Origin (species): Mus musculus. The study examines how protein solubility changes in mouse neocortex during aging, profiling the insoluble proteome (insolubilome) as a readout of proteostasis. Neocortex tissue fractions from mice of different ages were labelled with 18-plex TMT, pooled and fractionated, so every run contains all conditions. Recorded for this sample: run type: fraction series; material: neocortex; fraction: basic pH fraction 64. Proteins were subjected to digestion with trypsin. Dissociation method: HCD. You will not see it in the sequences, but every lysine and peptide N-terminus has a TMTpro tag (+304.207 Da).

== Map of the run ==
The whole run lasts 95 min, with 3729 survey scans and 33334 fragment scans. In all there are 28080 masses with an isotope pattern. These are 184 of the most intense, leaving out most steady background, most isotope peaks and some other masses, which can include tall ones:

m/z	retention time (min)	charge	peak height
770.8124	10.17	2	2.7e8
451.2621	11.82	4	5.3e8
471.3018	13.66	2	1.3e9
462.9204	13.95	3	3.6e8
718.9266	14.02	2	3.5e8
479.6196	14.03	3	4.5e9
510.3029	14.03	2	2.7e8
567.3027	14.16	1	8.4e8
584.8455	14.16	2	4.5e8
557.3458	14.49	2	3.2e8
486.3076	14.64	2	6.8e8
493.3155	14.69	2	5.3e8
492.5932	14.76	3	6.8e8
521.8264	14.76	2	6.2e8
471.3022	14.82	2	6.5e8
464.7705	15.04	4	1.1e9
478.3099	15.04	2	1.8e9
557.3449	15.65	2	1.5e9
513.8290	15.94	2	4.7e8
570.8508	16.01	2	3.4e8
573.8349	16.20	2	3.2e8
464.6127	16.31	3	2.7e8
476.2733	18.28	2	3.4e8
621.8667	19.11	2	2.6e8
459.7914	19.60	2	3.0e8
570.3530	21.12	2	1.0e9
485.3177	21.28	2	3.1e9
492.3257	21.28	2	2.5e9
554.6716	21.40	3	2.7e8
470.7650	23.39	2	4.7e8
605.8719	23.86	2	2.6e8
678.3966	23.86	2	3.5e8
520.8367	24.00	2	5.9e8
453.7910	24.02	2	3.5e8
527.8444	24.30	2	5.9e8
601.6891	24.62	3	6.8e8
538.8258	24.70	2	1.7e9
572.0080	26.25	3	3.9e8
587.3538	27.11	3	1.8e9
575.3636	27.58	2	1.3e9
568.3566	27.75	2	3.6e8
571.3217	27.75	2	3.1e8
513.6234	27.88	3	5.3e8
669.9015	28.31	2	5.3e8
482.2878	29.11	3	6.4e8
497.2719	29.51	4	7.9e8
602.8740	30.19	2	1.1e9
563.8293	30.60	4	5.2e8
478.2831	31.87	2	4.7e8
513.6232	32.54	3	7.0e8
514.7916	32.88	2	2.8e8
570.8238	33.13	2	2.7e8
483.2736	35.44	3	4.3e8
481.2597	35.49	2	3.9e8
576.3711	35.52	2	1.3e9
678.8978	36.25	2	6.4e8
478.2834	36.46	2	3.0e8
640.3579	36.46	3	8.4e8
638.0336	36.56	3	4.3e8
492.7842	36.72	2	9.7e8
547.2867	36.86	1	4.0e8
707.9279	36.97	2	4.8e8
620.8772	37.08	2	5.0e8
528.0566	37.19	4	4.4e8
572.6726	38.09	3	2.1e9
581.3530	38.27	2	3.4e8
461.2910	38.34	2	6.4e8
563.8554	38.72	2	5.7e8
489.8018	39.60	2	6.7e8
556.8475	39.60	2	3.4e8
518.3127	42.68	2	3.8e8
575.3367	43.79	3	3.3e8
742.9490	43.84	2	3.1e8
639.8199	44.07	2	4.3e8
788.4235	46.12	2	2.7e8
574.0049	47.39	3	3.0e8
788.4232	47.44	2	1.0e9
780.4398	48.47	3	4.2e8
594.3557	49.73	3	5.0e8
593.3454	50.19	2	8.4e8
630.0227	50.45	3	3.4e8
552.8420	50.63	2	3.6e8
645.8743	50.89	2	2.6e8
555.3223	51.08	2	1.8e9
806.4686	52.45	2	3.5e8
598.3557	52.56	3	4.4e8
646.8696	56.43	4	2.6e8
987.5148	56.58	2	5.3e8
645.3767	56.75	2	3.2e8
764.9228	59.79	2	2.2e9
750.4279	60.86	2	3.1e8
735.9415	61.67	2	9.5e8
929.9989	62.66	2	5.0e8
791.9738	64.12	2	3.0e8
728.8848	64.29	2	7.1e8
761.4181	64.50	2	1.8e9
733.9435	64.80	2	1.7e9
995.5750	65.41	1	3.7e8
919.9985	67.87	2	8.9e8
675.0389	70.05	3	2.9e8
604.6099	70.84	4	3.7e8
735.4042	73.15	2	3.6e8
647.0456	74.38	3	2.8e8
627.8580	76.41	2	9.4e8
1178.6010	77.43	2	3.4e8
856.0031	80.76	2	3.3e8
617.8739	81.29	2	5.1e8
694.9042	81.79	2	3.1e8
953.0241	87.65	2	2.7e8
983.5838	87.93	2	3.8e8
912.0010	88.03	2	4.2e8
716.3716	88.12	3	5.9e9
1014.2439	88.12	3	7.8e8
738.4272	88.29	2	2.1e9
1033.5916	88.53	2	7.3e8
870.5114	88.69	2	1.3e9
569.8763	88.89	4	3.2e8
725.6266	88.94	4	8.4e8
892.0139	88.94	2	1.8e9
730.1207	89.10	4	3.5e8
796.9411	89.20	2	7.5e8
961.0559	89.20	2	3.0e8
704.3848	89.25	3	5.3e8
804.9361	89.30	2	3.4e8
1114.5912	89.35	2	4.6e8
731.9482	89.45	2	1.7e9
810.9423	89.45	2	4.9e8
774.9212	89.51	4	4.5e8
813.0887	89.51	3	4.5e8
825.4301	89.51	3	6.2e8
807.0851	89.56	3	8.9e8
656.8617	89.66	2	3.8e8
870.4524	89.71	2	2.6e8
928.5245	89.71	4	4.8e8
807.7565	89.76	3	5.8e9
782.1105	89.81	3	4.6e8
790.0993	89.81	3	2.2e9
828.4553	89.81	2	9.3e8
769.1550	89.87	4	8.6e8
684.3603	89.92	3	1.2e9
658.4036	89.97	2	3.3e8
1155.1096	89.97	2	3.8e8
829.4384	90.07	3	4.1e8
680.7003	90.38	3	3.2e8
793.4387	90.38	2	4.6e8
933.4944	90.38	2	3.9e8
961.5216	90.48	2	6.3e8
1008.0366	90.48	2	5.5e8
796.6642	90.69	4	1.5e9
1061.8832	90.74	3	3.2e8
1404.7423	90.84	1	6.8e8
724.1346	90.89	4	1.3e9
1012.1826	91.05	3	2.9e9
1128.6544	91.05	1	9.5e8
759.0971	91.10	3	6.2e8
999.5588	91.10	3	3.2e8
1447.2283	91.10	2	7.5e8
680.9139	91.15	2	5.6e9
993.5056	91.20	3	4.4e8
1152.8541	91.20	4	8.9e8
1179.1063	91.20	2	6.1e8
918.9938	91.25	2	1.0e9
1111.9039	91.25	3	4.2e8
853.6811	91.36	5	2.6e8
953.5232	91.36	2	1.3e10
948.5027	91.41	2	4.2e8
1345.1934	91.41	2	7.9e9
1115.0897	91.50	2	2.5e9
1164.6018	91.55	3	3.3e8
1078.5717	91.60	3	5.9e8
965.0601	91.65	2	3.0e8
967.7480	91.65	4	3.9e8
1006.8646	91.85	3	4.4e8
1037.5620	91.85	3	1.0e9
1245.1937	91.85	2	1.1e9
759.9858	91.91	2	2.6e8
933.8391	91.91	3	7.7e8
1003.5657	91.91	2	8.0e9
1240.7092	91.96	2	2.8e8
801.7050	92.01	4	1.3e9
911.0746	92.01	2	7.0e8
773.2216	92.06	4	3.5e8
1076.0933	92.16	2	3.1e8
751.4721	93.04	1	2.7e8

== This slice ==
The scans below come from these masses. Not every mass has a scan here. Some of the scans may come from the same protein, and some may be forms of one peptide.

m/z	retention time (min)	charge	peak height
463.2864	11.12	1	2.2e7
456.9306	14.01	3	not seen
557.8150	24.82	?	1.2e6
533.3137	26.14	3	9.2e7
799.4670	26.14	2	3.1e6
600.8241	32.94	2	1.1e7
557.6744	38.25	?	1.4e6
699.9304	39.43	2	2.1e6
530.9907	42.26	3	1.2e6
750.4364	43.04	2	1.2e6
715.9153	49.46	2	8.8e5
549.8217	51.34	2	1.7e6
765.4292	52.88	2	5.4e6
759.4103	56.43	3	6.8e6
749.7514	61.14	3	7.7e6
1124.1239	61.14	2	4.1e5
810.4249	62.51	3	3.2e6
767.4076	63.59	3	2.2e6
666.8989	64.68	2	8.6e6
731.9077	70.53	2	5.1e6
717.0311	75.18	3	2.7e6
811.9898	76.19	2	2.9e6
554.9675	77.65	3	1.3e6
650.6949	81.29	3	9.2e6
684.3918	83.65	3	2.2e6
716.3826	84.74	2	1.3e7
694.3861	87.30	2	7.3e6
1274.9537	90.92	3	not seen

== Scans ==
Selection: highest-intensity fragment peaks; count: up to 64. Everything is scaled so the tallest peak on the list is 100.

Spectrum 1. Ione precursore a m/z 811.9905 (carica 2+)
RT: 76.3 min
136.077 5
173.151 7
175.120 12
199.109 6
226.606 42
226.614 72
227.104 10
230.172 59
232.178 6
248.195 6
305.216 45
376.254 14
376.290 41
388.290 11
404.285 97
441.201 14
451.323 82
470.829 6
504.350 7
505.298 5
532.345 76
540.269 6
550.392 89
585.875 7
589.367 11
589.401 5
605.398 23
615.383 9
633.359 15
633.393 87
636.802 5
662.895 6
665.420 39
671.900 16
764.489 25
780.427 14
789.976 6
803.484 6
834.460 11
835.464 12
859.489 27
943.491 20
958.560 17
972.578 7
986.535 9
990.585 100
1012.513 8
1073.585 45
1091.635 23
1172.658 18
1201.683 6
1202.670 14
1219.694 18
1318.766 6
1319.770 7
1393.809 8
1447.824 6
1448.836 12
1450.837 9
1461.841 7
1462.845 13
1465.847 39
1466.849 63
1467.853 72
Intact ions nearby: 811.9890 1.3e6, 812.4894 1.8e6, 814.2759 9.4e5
Assignments: y1 (451.323); y2 (550.392); y3 (665.420); y4 (764.489); y6 (990.585); y7 (1091.635); y8 (1219.694); b1 (404.285); b2 (532.345); b3 (633.393); b5 (859.489); b6 (958.560); b7 (1073.585); b8 (1172.658); y6-18 (972.578); y8-18 (1201.683); y8-17 (1202.670); b3-18 (615.383); a1 (376.290); a2 (504.350); a3 (605.398); parent-17^2 (803.484); TP internal (199.109); PE internal (227.104); PEVD internal (441.201); PEVDV internal (540.269); intact tag (305.216)
Peptide candidates:
1) VQTPEVDVK, probability 0.99
From: AHNAK nucleoprotein (Ahnak, E9Q616)

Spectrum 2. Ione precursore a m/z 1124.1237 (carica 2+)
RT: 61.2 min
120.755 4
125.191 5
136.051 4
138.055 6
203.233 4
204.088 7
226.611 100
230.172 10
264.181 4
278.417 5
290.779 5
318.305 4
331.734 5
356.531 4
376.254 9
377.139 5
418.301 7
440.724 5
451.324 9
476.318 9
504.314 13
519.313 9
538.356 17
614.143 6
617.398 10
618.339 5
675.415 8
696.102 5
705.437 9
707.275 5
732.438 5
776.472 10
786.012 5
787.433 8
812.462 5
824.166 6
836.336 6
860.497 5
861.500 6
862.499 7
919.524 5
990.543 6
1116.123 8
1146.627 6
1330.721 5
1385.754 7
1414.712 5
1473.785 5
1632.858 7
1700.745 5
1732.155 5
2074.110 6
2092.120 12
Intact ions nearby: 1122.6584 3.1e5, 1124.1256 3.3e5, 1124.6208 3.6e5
Assignments: y1 (451.324); y2 (538.356); y3 (675.415); y4 (732.438); y6 (860.497); y11 (1385.754); b1 (376.254); b3 (504.314); b4 (617.398); b7 (862.499); b8 (919.524); a3 (476.318)
Peptide candidates:
1) AGAISASGPELEGAGHSK, probability 0.99
From: AHNAK nucleoprotein (Ahnak, E9Q616)

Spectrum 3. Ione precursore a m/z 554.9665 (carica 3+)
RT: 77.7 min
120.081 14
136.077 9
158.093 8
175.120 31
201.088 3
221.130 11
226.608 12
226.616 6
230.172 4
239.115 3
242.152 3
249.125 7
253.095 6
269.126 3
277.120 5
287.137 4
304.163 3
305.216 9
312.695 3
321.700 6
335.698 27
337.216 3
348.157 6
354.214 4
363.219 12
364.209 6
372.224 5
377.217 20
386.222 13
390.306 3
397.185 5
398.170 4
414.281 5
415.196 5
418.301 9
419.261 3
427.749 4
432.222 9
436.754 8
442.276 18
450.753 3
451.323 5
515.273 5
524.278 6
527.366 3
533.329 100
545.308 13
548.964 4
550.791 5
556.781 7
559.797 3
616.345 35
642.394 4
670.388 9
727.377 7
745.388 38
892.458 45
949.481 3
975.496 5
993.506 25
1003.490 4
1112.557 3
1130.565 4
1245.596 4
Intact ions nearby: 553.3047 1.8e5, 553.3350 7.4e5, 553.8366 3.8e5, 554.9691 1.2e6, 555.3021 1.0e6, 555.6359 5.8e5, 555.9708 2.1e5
Assignments: y1 (175.120); y2 (304.163); y3 (432.222); y4 (545.308); y5 (616.345); y6 (745.388); y7 (892.458); y8 (993.506); y9 (1130.565); y10 (1245.596); b1 (418.301); b2 (533.329); b3 (670.388); b3^2 (335.698); b4^2 (386.222); b6^2 (524.278); b7^2 (559.797); y1-17 (158.093); y2-17 (287.137); y3-17 (415.196); y6-18 (727.377); y8-18 (975.496); y9-18 (1112.557); y9-18^2 (556.781); b4-18^2 (377.217); b5-18^2 (450.753); b6-18^2 (515.273); b7-18^2 (550.791); a1 (390.306); a3 (642.394); parent-18^3 (548.964); EA internal (201.088); TF-28 internal (221.130); HT internal (239.115); LQ internal (242.152); TF internal (249.125); DH internal (253.095); FE internal (277.120); FEA internal (348.157); Imm-F (120.081); intact tag (305.216)
Peptide candidates:
1) LDHTFEALQER, probability 0.99
From: Son of sevenless homolog 2 (Sos2, Q02384)

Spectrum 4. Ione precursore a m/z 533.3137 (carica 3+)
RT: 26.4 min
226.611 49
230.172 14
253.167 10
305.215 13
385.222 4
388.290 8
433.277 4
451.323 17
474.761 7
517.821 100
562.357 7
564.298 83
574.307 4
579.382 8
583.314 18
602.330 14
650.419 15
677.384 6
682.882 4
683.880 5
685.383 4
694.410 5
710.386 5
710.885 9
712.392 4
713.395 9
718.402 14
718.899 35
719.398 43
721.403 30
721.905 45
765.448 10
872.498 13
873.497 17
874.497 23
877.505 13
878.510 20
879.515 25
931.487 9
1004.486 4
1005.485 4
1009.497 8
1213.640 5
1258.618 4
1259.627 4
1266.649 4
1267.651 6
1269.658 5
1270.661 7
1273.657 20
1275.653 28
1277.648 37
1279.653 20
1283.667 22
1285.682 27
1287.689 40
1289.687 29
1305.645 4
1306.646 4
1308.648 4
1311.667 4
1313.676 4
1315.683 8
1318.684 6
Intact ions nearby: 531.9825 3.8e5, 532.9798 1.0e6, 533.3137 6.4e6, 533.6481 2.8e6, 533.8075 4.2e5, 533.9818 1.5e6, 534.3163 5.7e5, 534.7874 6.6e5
Assignments: y1 (451.323); y2 (579.382); y3 (650.419); y4 (765.448); y6^2 (517.821); b3 (564.298); b4 (677.384); b6^2 (474.761); b8^2 (574.307); y2-17 (562.357); b6-17 (931.487); DLR internal (385.222); intact tag (305.215)
Peptide candidates:
1) SGDLRDAQK, probability 0.99
From: Solute carrier family 12 member 5 (Slc12a5, Q91V14) (or a close relative)

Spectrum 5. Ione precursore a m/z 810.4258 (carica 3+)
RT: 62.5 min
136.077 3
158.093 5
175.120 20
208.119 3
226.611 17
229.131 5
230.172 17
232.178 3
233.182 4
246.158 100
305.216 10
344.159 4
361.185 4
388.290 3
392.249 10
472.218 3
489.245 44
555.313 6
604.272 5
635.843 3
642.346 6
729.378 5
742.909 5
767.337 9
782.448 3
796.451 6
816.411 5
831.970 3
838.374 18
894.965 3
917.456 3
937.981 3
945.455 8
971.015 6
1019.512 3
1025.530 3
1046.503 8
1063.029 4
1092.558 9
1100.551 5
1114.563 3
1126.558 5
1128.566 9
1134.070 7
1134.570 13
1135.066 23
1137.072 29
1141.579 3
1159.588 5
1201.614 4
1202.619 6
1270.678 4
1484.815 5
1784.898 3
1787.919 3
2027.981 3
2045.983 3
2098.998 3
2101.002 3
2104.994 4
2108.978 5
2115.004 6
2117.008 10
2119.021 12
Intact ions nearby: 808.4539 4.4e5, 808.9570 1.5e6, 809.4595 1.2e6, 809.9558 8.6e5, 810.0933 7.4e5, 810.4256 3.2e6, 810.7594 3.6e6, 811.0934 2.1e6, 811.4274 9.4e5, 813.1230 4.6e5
Assignments: y1 (175.120); y2 (246.158); y3 (361.185); y4 (489.245); y5 (604.272); y6 (767.337); y7 (838.374); y8 (1270.678); y8^2 (635.843); y10 (1484.815); y10^2 (742.909); y13 (1787.919); y14^2 (937.981); y15^2 (1019.512); b1 (392.249); b2 (555.313); b3 (642.346); b4 (729.378); b5 (816.411); b6 (945.455); b7 (1046.503); b8 (1159.588); b9^2 (796.451); b10^2 (831.970); b12^2 (971.015); b14^2 (1092.558); y1-17 (158.093); y2-17 (229.131); y3-17 (344.159); y4-17 (472.218); b8-18 (1141.579); a6 (917.456); Imm-Y (136.077); intact tag (305.216)
Peptide candidates:
1) SYSSSETLKAYDQDAR, probability 0.99
From: Teneurin-4 (Tenm4, Q3UHK6)

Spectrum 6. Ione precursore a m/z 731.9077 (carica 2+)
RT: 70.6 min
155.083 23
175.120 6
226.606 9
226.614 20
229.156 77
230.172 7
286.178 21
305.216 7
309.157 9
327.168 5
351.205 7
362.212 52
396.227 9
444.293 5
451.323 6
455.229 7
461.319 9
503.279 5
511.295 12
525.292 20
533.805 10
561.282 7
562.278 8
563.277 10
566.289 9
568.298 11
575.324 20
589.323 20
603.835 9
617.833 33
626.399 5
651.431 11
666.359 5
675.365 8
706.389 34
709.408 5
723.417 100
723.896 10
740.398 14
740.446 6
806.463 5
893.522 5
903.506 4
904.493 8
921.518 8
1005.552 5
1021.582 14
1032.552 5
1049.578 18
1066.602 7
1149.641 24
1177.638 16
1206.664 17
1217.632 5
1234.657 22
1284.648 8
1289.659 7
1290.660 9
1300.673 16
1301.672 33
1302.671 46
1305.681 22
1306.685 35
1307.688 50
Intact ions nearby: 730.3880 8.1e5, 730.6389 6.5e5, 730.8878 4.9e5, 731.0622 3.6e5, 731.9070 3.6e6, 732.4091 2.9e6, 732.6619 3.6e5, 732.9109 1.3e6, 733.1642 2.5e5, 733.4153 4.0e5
Assignments: y2 (229.156); y3 (286.178); y7 (740.398); b1 (461.319); b3 (723.417); b5 (921.518); b6 (1049.578); b6^2 (525.292); b7 (1177.638); b7^2 (589.323); b8 (1234.657); b8^2 (617.833); b9^2 (666.359); y4-18 (396.227); b3-17 (706.389); b5-18 (903.506); b5-17 (904.493); b6-17 (1032.552); b8-17 (1217.632); a5 (893.522); a6 (1021.582); a7 (1149.641); a8 (1206.664); GP internal (155.083); PTQ-18 internal (309.157); PTQ internal (327.168); PTQQ internal (455.229); intact tag (305.216)
Peptide candidates:
1) RFDPTQQGPI, probability 0.99
From: Disintegrin and metalloproteinase domain-containing protein 23 (Adam23, Q9R1V7)

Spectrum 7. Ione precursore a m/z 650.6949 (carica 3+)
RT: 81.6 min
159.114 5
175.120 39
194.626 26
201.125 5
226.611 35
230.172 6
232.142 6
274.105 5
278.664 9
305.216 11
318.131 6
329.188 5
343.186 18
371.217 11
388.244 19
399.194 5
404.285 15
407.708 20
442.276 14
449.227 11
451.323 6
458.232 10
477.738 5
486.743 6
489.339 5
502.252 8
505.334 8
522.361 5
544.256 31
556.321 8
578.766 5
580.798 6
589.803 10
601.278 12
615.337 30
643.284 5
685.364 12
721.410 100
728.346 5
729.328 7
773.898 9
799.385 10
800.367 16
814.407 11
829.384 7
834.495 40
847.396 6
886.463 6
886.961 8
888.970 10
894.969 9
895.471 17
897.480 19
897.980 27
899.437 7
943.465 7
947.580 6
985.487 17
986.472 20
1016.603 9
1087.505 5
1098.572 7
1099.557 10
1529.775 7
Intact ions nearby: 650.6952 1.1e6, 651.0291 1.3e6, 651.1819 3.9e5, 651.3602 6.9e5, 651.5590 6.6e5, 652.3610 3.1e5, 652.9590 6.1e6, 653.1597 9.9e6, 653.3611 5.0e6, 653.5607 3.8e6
Assignments: y1 (175.120); y3 (388.244); y3^2 (194.626); y9^2 (502.252); y11^2 (615.337); y14^2 (773.898); b1 (404.285); b2 (505.334); b4 (721.410); b5 (834.495); b6 (947.580); y3-17 (371.217); y6-18 (728.346); y6-17 (729.328); y7-18 (799.385); y7-17 (800.367); y8-17 (899.437); y9-18 (985.487); y9-17 (986.472); y10-18 (1098.572); y10-17 (1099.557); y14-17 (1529.775); b7-18 (1016.603); IS internal (201.125); TTD internal (318.131); intact tag (305.216)
Peptide candidates:
1) VTTDIISVANEDGRR, probability 0.99
From: Teneurin-4 (Tenm4, Q3UHK6)

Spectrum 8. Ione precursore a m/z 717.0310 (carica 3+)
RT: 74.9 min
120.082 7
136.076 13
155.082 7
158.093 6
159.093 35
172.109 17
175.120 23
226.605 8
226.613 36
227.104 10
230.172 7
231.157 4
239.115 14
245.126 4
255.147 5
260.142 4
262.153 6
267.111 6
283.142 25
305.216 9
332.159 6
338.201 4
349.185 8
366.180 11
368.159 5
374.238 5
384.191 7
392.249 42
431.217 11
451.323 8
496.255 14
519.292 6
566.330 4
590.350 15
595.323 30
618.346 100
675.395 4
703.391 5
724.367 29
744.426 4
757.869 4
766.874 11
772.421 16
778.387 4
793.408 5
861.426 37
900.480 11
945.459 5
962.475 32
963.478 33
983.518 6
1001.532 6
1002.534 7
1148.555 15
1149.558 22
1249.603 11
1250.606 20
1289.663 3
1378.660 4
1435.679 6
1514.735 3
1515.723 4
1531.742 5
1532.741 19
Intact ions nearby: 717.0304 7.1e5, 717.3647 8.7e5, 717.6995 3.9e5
Assignments: y1 (175.120); y2 (262.153); y3 (349.185); y4 (496.255); y5 (595.323); y6 (724.367); y7 (861.426); y7^2 (431.217); y8 (962.475); y9 (1148.555); y10 (1249.603); y13 (1531.742); b1 (392.249); b3 (618.346); b5 (772.421); b6 (900.480); b7 (1001.532); y1-17 (158.093); y2-17 (245.126); y3-17 (332.159); b7-18 (983.518); a3 (590.350); a5 (744.426); PG internal (155.082); PE internal (227.104); TH internal (239.115); HE internal (267.111); PGQ internal (283.142); HEV internal (366.180); THE internal (368.159); PGQT internal (384.191); Imm-F (120.082); Imm-W (159.093); intact tag (305.216); y8 M+1 (963.478); b7 M+1 (1002.534)
Peptide candidates:
1) SPEPGQTWTHEVFSSR, probability 0.99
From: AHNAK nucleoprotein (Ahnak, E9Q616)

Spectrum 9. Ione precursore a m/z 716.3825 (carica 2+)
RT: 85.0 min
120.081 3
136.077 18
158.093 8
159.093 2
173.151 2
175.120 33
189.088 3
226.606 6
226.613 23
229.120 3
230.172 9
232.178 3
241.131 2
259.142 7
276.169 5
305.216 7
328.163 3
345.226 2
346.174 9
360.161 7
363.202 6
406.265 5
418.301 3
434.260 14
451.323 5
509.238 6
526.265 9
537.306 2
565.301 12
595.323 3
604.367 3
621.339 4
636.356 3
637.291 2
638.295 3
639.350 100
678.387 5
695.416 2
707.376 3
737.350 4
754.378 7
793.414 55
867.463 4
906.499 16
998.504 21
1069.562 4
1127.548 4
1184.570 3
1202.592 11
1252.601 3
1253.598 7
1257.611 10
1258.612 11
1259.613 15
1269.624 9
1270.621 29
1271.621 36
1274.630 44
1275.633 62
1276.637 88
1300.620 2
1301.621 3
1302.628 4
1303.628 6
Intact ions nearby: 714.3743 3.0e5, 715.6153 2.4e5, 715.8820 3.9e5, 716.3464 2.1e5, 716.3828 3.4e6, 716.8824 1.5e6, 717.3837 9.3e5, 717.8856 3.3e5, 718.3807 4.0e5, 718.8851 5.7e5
Assignments: y1 (175.120); y2 (276.169); y3 (363.202); y4 (526.265); y5 (639.350); y6 (754.378); y7 (867.463); y8 (998.504); b1 (434.260); b2 (565.301); b3 (678.387); b4 (793.414); b5 (906.499); b6 (1069.562); y1-17 (158.093); y2-17 (259.142); y3-17 (346.174); y4-17 (509.238); y5-18 (621.339); y6-17 (737.350); a1 (406.265); a2 (537.306); parent-18^2 (707.376); ST internal (189.088); ID internal (229.120); MID internal (360.161); Imm-Y (136.077); intact tag (305.216)
Peptide candidates:
1) EMIDIYSTR, probability 0.99
From: 26S proteasome non-ATPase regulatory subunit 3 (Psmd3, P14685)

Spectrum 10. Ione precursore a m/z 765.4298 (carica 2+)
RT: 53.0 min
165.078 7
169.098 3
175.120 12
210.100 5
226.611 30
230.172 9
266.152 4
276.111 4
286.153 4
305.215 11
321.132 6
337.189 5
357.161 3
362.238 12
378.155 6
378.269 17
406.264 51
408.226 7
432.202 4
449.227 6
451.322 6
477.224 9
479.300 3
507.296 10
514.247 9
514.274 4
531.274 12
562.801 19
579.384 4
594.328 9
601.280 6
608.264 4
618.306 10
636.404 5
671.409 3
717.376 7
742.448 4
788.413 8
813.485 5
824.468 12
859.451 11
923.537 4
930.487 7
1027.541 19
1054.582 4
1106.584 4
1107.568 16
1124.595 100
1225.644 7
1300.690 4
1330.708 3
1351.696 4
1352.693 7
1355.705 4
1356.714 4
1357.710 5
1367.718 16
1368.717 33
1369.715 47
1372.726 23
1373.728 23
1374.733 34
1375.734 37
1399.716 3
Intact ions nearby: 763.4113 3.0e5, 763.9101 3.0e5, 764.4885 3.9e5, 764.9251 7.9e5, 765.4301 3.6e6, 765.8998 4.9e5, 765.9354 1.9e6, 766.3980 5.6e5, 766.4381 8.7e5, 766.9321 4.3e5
Assignments: y1 (175.120); y4 (531.274); y5 (618.306); y6 (717.376); y7 (788.413); y8 (859.451); y9 (930.487); y10 (1027.541); y10^2 (514.274); y11 (1124.595); y11^2 (562.801); b1 (406.264); b4 (671.409); b5 (742.448); b6 (813.485); y2-17 (286.153); y4-17 (514.247); y5-17 (601.280); y11-18 (1106.584); y11-17 (1107.568); a1 (378.269); PA internal (169.098); PPA internal (266.152); PPAA internal (337.189); PMQ internal (357.161); PPAAA internal (408.226); PPAAAV internal (507.296); intact tag (305.215)
Peptide candidates:
1) TPPAAAVSPMQR, probability 0.99
From: Cytospin-A (Specc1l, Q2KN98)

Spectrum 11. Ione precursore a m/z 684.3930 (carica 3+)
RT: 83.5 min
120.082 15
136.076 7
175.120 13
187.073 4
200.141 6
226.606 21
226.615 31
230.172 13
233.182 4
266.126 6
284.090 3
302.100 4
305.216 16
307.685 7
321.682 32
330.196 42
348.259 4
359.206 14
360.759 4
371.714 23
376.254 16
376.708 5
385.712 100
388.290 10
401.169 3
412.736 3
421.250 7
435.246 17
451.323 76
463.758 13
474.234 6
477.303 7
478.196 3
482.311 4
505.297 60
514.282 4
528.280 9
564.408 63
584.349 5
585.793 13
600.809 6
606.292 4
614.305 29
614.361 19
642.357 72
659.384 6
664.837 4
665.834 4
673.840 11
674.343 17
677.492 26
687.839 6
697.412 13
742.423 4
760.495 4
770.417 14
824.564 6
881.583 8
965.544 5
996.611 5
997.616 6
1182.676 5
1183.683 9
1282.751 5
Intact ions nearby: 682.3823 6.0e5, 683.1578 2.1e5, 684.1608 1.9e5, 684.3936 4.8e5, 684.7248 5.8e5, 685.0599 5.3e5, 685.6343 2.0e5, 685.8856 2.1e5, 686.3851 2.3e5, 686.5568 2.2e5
Assignments: y1 (451.323); y2 (564.408); y3 (677.492); y4 (824.564); y5 (881.583); y6 (996.611); y8 (1182.676); b1 (376.254); b2 (505.297); b3 (642.357); b3^2 (321.682); b4 (770.417); b4^2 (385.712); b5^2 (435.246); b6^2 (463.758); b7^2 (528.280); b8^2 (585.793); b9^2 (614.305); b10^2 (687.839); b4-18^2 (376.708); a1 (348.259); a2 (477.303); a3 (614.361); a4 (742.423); GE internal (187.073); HQ internal (266.126); GED-18 internal (284.090); GED internal (302.100); VGED internal (401.169); Imm-F (120.082); intact tag (305.216); y6 M+1 (997.616)
Peptide candidates:
1) AEHQVGEDGFLLK, probability 0.99
From: Signal transducer and activator of transcription 5A (Stat5a, P42230) (or a close relative)

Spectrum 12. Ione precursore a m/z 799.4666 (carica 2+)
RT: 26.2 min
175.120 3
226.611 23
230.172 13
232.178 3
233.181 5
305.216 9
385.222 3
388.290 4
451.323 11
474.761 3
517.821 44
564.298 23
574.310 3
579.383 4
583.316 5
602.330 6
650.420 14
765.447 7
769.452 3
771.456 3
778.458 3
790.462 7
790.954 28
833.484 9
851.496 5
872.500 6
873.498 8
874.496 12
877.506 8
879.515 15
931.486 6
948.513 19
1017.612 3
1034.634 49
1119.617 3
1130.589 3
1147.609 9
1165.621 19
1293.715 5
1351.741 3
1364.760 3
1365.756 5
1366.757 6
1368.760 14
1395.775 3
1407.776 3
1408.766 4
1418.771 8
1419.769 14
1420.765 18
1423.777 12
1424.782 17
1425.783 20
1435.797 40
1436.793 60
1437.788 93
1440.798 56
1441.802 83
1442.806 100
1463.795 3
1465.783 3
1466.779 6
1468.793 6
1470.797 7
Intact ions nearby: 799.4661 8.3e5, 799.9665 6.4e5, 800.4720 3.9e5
Same neutral mass as scan 4, at another charge and at about the same time. Shared peaks include that scan's b3, b6^2, b8^2, y1, y2, y3, y4 and y6^2.
Assignments: y1 (451.323); y2 (579.383); y3 (650.420); y4 (765.447); y6 (1034.634); y6^2 (517.821); b3 (564.298); b5 (833.484); b6 (948.513); b6^2 (474.761); b8 (1147.609); b8^2 (574.310); y6-17 (1017.612); b6-17 (931.486); b8-17 (1130.589); a8 (1119.617); parent-18^2 (790.462); parent-17^2 (790.954); DLR internal (385.222); intact tag (305.216)
Peptide candidates:
1) SGDLRDAQK, probability 0.99
From: Solute carrier family 12 member 5 (Slc12a5, Q91V14) (or a close relative)

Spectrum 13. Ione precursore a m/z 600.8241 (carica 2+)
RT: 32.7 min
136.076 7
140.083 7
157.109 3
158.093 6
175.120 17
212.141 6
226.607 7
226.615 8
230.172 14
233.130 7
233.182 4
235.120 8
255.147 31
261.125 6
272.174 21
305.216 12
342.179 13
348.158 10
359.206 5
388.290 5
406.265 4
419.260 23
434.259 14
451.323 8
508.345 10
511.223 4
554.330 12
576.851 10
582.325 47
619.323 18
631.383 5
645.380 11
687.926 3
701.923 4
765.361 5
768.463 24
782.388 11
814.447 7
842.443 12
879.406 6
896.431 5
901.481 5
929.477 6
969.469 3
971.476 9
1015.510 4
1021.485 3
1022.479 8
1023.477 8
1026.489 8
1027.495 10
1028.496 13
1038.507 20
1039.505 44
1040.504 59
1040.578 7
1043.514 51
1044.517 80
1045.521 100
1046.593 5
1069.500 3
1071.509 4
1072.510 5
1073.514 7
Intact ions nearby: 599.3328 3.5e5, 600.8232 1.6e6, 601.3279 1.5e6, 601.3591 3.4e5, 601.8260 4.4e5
Assignments: y1 (175.120); y2 (272.174); y3 (359.206); y5 (619.323); y6 (782.388); b1 (419.260); b2 (582.325); b4 (842.443); b5 (929.477); y1-18 (157.109); y1-17 (158.093); y2-17 (255.147); y3-17 (342.179); y6-17 (765.361); a2 (554.330); a4 (814.447); a5 (901.481); PYS internal (348.158); YPYS internal (511.223); Imm-Y (136.076); intact tag (305.216)
Peptide candidates:
1) NYPYSPR, probability 0.99
From: BRISC and BRCA1-A complex member 2 (Babam2, Q8K3W0)

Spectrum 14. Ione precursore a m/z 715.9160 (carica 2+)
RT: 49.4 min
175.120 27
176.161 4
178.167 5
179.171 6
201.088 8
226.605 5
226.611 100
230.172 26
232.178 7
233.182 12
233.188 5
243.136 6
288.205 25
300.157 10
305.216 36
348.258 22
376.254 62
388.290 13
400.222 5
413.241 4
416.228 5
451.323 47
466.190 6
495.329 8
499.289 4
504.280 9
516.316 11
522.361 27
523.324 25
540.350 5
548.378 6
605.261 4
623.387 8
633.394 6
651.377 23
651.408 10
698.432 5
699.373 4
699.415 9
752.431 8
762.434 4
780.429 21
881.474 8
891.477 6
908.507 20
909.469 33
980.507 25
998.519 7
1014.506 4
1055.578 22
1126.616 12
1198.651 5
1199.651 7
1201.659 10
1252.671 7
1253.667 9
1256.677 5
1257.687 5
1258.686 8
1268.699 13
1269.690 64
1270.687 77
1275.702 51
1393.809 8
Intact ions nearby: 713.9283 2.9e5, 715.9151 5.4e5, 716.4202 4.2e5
Assignments: y1 (451.323); y2 (522.361); y3 (651.408); y5 (908.507); y6 (1055.578); b1 (376.254); b2 (523.324); b3 (651.377); b4 (780.429); b5 (909.469); b6 (980.507); y3-18 (633.394); y4-18 (762.434); y5-17 (891.477); a1 (348.258); a2 (495.329); a3 (623.387); a4 (752.431); a5 (881.474); intact tag (305.216)
Peptide candidates:
1) AFQEEAK, probability 0.99
From: Cytospin-A (Specc1l, Q2KN98)

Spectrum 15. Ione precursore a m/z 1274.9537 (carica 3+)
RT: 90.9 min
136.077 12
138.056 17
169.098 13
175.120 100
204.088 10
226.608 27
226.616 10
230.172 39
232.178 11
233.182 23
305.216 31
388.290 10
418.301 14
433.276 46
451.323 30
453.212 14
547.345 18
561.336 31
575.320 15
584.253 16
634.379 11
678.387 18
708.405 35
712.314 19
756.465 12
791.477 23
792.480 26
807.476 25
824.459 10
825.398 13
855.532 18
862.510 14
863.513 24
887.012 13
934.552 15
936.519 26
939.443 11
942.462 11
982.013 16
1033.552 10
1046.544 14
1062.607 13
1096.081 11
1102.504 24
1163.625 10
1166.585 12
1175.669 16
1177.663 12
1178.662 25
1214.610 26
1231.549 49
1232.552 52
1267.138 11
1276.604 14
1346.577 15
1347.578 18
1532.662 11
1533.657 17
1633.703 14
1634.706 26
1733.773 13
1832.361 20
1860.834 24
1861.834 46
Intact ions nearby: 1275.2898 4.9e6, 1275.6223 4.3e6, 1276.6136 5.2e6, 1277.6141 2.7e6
Assignments: y1 (175.120); y3 (453.212); y4 (584.253); y5 (712.314); y6 (825.398); y7 (939.443); y8 (1102.504); y9 (1231.549); y10 (1346.577); y11 (1532.662); y12 (1633.703); y15 (1860.834); b1 (433.276); b2 (561.336); b3 (708.405); b4 (807.476); b5 (936.519); b7 (1214.610); b11^2 (982.013); Imm-Y (136.077); intact tag (305.216); y9 M+1 (1232.552); y10 M+1 (1347.578); y11 M+1 (1533.657); y12 M+1 (1634.706); y15 M+1 (1861.834)
Peptide candidates:
1) QQFVEYDKNSDGAVTWDEYNIQMYDR, probability 0.99
From: Reticulocalbin-2 (Rcn2, Q8BP92)

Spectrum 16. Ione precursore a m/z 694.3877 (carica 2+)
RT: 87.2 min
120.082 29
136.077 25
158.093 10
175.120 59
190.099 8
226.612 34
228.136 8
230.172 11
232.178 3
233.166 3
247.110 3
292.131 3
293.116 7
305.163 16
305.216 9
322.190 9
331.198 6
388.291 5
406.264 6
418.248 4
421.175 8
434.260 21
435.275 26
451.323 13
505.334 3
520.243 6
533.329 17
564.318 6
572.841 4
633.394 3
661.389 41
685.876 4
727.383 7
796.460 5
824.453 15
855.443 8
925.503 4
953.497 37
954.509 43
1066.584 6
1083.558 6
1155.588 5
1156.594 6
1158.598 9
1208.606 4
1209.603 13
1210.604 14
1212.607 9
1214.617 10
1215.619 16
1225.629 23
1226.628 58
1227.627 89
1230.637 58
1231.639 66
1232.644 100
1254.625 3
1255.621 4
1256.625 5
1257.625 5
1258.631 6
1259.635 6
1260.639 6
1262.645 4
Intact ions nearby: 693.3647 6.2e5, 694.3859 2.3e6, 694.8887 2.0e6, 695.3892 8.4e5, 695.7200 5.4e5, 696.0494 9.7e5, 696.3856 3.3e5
Assignments: y1 (175.120); y2 (322.190); y3 (435.275); y4 (564.318); y5 (727.383); y6 (855.443); y7 (954.509); b1 (434.260); b2 (533.329); b3 (661.389); b4 (824.453); b5 (953.497); b6 (1066.584); y1-17 (158.093); y2-17 (305.163); y3-17 (418.248); a1 (406.264); a2 (505.334); a3 (633.394); a4 (796.460); a5 (925.503); parent-17^2 (685.876); QYE internal (421.175); VQYE internal (520.243); Imm-F (120.082); Imm-Y (136.077); intact tag (305.216)
Peptide candidates:
1) EVQYEIFR, probability 0.99
From: Teneurin-4 (Tenm4, Q3UHK6)

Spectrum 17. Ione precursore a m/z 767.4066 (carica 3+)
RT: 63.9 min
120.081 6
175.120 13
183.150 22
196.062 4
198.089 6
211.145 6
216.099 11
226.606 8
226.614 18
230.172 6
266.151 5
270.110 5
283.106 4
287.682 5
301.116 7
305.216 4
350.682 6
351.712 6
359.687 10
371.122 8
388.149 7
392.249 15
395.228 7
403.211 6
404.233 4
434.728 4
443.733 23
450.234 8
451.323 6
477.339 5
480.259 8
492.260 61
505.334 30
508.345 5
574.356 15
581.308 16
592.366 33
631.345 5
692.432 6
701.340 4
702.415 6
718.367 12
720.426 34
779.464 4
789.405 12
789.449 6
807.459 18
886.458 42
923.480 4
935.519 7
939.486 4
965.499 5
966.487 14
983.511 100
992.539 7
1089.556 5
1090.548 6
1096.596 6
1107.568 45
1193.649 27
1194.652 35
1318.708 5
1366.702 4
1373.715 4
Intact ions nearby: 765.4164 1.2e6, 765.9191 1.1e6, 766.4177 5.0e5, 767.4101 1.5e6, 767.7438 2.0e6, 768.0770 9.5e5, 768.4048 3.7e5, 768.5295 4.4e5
Assignments: y1 (175.120); y4 (480.259); y5 (581.308); y6 (718.367); y6^2 (359.687); y7 (789.405); y8 (886.458); y8^2 (443.733); y9 (983.511); y9^2 (492.260); y10 (1096.596); y11 (1193.649); b1 (392.249); b2 (505.334); b3 (592.366); b4 (720.426); b5 (807.459); b6 (935.519); b7 (992.539); b8 (1107.568); b16^2 (939.486); y6-17 (701.340); y6-18^2 (350.682); y8-18^2 (434.728); y9-18 (965.499); y9-17 (966.487); b3-18 (574.356); b4-18 (702.415); b5-18 (789.449); b8-18 (1089.556); b8-17 (1090.548); a2 (477.339); a4 (692.432); a5 (779.464); PL-28 internal (183.150); SQ-18 internal (198.089); PL internal (211.145); SQ internal (216.099); PPA internal (266.151); GDP internal (270.110); QGD internal (301.116); SQGD internal (388.149); PPAH internal (403.211); Imm-F (120.081); intact tag (305.216); y11 M+1 (1194.652)
Peptide candidates:
1) SLSQSQGDPLPPAHTGTFR, probability 0.99
From: Catenin delta-2 (Ctnnd2, O35927)

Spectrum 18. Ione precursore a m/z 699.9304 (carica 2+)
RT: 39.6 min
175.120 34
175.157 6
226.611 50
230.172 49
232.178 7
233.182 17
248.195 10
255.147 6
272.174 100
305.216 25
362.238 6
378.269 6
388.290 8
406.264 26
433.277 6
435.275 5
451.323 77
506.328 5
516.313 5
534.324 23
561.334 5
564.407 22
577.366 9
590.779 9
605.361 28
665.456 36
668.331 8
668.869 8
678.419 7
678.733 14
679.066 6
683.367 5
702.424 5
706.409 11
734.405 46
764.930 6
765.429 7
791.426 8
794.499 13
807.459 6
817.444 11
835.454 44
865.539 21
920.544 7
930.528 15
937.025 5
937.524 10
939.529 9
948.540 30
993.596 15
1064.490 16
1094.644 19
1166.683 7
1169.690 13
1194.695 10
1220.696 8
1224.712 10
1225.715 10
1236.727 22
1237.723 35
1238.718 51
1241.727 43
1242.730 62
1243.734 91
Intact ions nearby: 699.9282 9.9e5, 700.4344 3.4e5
Assignments: y1 (451.323); y2 (564.407); y3 (665.456); y4 (794.499); y5 (865.539); y5^2 (433.277); y6 (993.596); b1 (406.264); b2 (534.324); b3 (605.361); b4 (734.405); b5 (835.454); b6 (948.540); b2-18 (516.313); b5-18 (817.444); b6-18 (930.528); a1 (378.269); a2 (506.328); a3 (577.366); a4 (706.409); a5 (807.459); a6 (920.544); intact tag (305.216)
Peptide candidates:
1) TQAETIK, probability 0.99
From: RAB6-interacting golgin (Gorab, Q8BRM2)

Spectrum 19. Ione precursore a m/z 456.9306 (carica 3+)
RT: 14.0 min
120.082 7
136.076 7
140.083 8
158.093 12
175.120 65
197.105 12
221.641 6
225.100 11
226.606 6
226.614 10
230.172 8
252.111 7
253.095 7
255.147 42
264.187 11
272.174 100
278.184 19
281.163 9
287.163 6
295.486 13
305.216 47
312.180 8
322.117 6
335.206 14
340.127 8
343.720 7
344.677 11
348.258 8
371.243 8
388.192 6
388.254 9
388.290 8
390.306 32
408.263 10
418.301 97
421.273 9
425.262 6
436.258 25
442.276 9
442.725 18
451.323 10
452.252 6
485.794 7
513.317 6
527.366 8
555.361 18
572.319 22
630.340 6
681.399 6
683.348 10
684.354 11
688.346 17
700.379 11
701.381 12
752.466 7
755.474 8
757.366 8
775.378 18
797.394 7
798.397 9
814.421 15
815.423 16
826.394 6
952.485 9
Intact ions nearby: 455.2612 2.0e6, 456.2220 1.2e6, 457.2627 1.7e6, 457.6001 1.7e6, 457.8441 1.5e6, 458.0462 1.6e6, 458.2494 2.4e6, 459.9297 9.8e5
Assignments: y1 (175.120); y2 (272.174); y3 (371.243); y5 (572.319); y6 (700.379); y7 (814.421); b1 (418.301); b2 (555.361); b2^2 (278.184); b3^2 (335.206); y1-17 (158.093); y2-17 (255.147); y6-17 (683.348); y7-17 (797.394); a1 (390.306); a2 (527.366); HN internal (252.111); intact tag (305.216)
Peptide candidates:
1) LHNQNSVPR, probability 0.99
From: Golgin subfamily A member 3 (Golga3, P55937)

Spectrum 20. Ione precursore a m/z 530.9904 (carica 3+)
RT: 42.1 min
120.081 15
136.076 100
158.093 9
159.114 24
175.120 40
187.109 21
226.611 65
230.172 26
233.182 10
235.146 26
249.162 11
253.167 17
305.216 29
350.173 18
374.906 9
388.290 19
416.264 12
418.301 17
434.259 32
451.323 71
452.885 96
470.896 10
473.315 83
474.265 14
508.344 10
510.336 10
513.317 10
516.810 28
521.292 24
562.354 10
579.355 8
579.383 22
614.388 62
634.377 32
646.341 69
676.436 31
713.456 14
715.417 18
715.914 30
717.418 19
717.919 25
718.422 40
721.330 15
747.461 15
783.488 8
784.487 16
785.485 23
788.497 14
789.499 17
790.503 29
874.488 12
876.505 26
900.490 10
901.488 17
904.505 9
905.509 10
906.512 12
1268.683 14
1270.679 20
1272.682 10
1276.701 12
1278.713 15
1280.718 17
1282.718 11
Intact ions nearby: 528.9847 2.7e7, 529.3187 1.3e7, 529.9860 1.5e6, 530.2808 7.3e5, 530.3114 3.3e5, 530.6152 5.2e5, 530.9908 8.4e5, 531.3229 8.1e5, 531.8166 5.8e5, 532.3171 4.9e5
Assignments: y1 (451.323); y2 (579.383); y3 (676.436); y5^2 (473.315); y7^2 (579.355); b1 (434.259); b3 (646.341); y2-17 (562.354); intact tag (305.216)
Peptide candidates:
1) EPDIRPQK, probability 0.98
From: BRO1 domain-containing protein BROX (Brox, Q8K2Q7)

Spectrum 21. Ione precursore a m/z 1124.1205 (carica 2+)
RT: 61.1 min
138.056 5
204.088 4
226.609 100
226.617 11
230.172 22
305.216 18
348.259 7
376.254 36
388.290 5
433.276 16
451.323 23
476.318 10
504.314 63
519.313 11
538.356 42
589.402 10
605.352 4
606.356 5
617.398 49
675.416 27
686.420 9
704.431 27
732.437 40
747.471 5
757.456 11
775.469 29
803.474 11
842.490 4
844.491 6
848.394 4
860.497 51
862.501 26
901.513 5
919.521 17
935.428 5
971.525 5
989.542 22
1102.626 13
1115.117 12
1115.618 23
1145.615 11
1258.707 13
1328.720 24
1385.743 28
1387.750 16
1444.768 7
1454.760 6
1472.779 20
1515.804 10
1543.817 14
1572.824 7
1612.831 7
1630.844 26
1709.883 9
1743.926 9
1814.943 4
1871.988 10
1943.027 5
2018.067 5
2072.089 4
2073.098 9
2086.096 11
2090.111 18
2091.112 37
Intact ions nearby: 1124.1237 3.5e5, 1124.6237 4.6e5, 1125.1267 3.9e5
The same precursor as scan 2 and at about the same time. Shared peaks include that scan's b7, b8, y1, y2, y3, y4, y6 and y11.
Assignments: y1 (451.323); y2 (538.356); y3 (675.416); y4 (732.437); y5 (803.474); y6 (860.497); y7 (989.542); y8 (1102.626); y10 (1328.720); y11 (1385.743); y12 (1472.779); y13 (1543.817); y14 (1630.844); y15 (1743.926); y17 (1871.988); b1 (376.254); b2 (433.276); b3 (504.314); b4 (617.398); b5 (704.431); b6 (775.469); b7 (862.501); b8 (919.521); b10 (1145.615); b11 (1258.707); b12 (1387.750); b13 (1444.768); b14 (1515.804); b15 (1572.824); b16 (1709.883); y6-18 (842.490); y7-18 (971.525); y12-18 (1454.760); y14-18 (1612.831); b5-18 (686.420); b6-18 (757.456); b7-18 (844.491); b8-18 (901.513); a1 (348.259); a3 (476.318); a4 (589.402); a6 (747.471); parent-18^2 (1115.117); parent-17^2 (1115.618); intact tag (305.216)
Peptide candidates:
1) AGAISASGPELEGAGHSK, probability 0.99
From: AHNAK nucleoprotein (Ahnak, E9Q616)

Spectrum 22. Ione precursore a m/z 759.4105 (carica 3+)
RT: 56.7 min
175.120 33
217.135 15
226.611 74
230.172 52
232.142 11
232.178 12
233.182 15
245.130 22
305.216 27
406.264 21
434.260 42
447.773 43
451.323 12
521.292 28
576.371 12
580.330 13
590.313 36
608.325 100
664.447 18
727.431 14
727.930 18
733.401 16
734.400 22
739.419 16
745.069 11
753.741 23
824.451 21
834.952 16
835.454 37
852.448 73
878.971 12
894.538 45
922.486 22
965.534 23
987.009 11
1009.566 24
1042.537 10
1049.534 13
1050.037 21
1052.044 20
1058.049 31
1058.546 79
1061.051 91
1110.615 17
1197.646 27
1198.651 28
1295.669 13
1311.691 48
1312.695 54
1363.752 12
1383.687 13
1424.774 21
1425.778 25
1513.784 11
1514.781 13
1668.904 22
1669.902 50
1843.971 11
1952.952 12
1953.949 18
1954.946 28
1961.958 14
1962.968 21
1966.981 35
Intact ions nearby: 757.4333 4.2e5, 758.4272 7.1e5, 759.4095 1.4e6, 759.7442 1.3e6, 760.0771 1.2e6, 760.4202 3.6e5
Assignments: y1 (175.120); y2 (232.142); y3 (664.447); y5 (894.538); y5^2 (447.773); y6 (1009.566); y7 (1110.615); y8 (1197.646); y9 (1311.691); y10 (1424.774); y12 (1668.904); y12^2 (834.952); b1 (434.260); b2 (521.292); b3 (608.325); b5 (852.448); b6 (965.534); b3-18 (590.313); a1 (406.264); a3 (580.330); a5 (824.451); parent-17^3 (753.741); intact tag (305.216); y8 M+1 (1198.651); y9 M+1 (1312.695); y10 M+1 (1425.778)
Peptide candidates:
1) ESSPFINSTDTEKGR, probability 0.99
From: Solute carrier family 12 member 5 (Slc12a5, Q91V14)

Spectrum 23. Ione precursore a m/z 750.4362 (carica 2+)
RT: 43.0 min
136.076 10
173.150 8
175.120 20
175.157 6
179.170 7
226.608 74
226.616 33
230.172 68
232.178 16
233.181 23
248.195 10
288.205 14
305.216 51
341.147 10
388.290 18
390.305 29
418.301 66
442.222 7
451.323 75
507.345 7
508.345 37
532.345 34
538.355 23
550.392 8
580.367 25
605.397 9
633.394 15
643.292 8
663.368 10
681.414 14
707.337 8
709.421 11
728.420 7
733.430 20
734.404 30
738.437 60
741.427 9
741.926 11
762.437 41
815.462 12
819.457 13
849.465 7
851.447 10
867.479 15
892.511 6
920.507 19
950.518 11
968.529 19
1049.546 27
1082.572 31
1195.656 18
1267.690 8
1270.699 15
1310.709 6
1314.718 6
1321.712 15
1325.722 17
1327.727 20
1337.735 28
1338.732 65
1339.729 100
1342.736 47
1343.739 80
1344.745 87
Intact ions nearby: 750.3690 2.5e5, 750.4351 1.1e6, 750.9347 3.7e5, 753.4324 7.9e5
Assignments: y1 (451.323); y2 (580.367); y3 (681.414); y4 (738.437); y5 (867.479); y6 (968.529); y7 (1082.572); b1 (418.301); b2 (532.345); b3 (633.394); b4 (762.437); b5 (819.457); b6 (920.507); b7 (1049.546); y5-18 (849.465); y6-18 (950.518); a1 (390.305); a3 (605.397); a6 (892.511); parent-18^2 (741.427); parent-17^2 (741.926); intact tag (305.216)
Peptide candidates:
1) LNTEGTEK, probability 0.99
From: Disintegrin and metalloproteinase domain-containing protein 23 (Adam23, Q9R1V7)

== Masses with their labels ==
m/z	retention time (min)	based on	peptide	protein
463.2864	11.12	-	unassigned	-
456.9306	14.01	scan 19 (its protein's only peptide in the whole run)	LHNQNSVPR	Golga3 (rests on one peptide)
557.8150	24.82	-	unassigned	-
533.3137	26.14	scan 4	SGDLRDAQK	Slc12a5 (or a close relative)
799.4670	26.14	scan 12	SGDLRDAQK	Slc12a5 (or a close relative)
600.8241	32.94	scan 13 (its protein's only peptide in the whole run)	NYPYSPR	Babam2 (rests on one peptide)
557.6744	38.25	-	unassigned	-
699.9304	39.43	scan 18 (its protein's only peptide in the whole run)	TQAETIK	Gorab (rests on one peptide)
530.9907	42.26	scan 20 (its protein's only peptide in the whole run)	EPDIRPQK	Brox (rests on one peptide)
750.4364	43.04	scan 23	LNTEGTEK	Adam23
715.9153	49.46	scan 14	AFQEEAK	Specc1l
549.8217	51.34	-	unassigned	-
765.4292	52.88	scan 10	TPPAAAVSPMQR	Specc1l
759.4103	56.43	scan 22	ESSPFINSTDTEKGR	Slc12a5
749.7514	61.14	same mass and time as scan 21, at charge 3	AGAISASGPELEGAGHSK	Ahnak
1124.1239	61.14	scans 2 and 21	AGAISASGPELEGAGHSK	Ahnak
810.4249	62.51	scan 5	SYSSSETLKAYDQDAR	Tenm4
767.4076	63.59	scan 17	SLSQSQGDPLPPAHTGTFR	Ctnnd2
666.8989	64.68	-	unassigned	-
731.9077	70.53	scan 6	RFDPTQQGPI	Adam23
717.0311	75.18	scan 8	SPEPGQTWTHEVFSSR	Ahnak
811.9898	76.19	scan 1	VQTPEVDVK	Ahnak
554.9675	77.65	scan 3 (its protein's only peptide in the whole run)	LDHTFEALQER	Sos2 (rests on one peptide)
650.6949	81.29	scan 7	VTTDIISVANEDGRR	Tenm4
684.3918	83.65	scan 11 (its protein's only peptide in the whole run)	AEHQVGEDGFLLK	Stat5a (or a close relative) (rests on one peptide)
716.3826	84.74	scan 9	EMIDIYSTR	Psmd3
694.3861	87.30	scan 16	EVQYEIFR	Tenm4
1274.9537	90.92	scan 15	QQFVEYDKNSDGAVTWDEYNIQMYDR	Rcn2

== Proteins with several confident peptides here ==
- Scans 1, 2, 8 and 21: 3 peptides of AHNAK nucleoprotein (Ahnak, E9Q616). These scans cover residues 94-109, 228-245 and 3092-3100 of its 5656 residues.
- Scans 4, 12 and 22: 2 peptides of Solute carrier family 12 member 5 (Slc12a5, Q91V14). These scans cover residues 47-61 and 444-452 of its 1138 residues. 1 of the peptides could also come from a close relative.
- Scans 5, 7 and 16: 3 peptides of Teneurin-4 (Tenm4, Q3UHK6). These scans cover residues 38-53, 2155-2162 and 2581-2595 of its 2771 residues.
- Scans 6 and 23: 2 peptides of Disintegrin and metalloproteinase domain-containing protein 23 (Adam23, Q9R1V7). These scans cover residues 627-634 and 820-829 of its 829 residues.
- Scans 10 and 14: 2 peptides of Cytospin-A (Specc1l, Q2KN98). These scans cover residues 654-660 and 875-886 of its 1118 residues.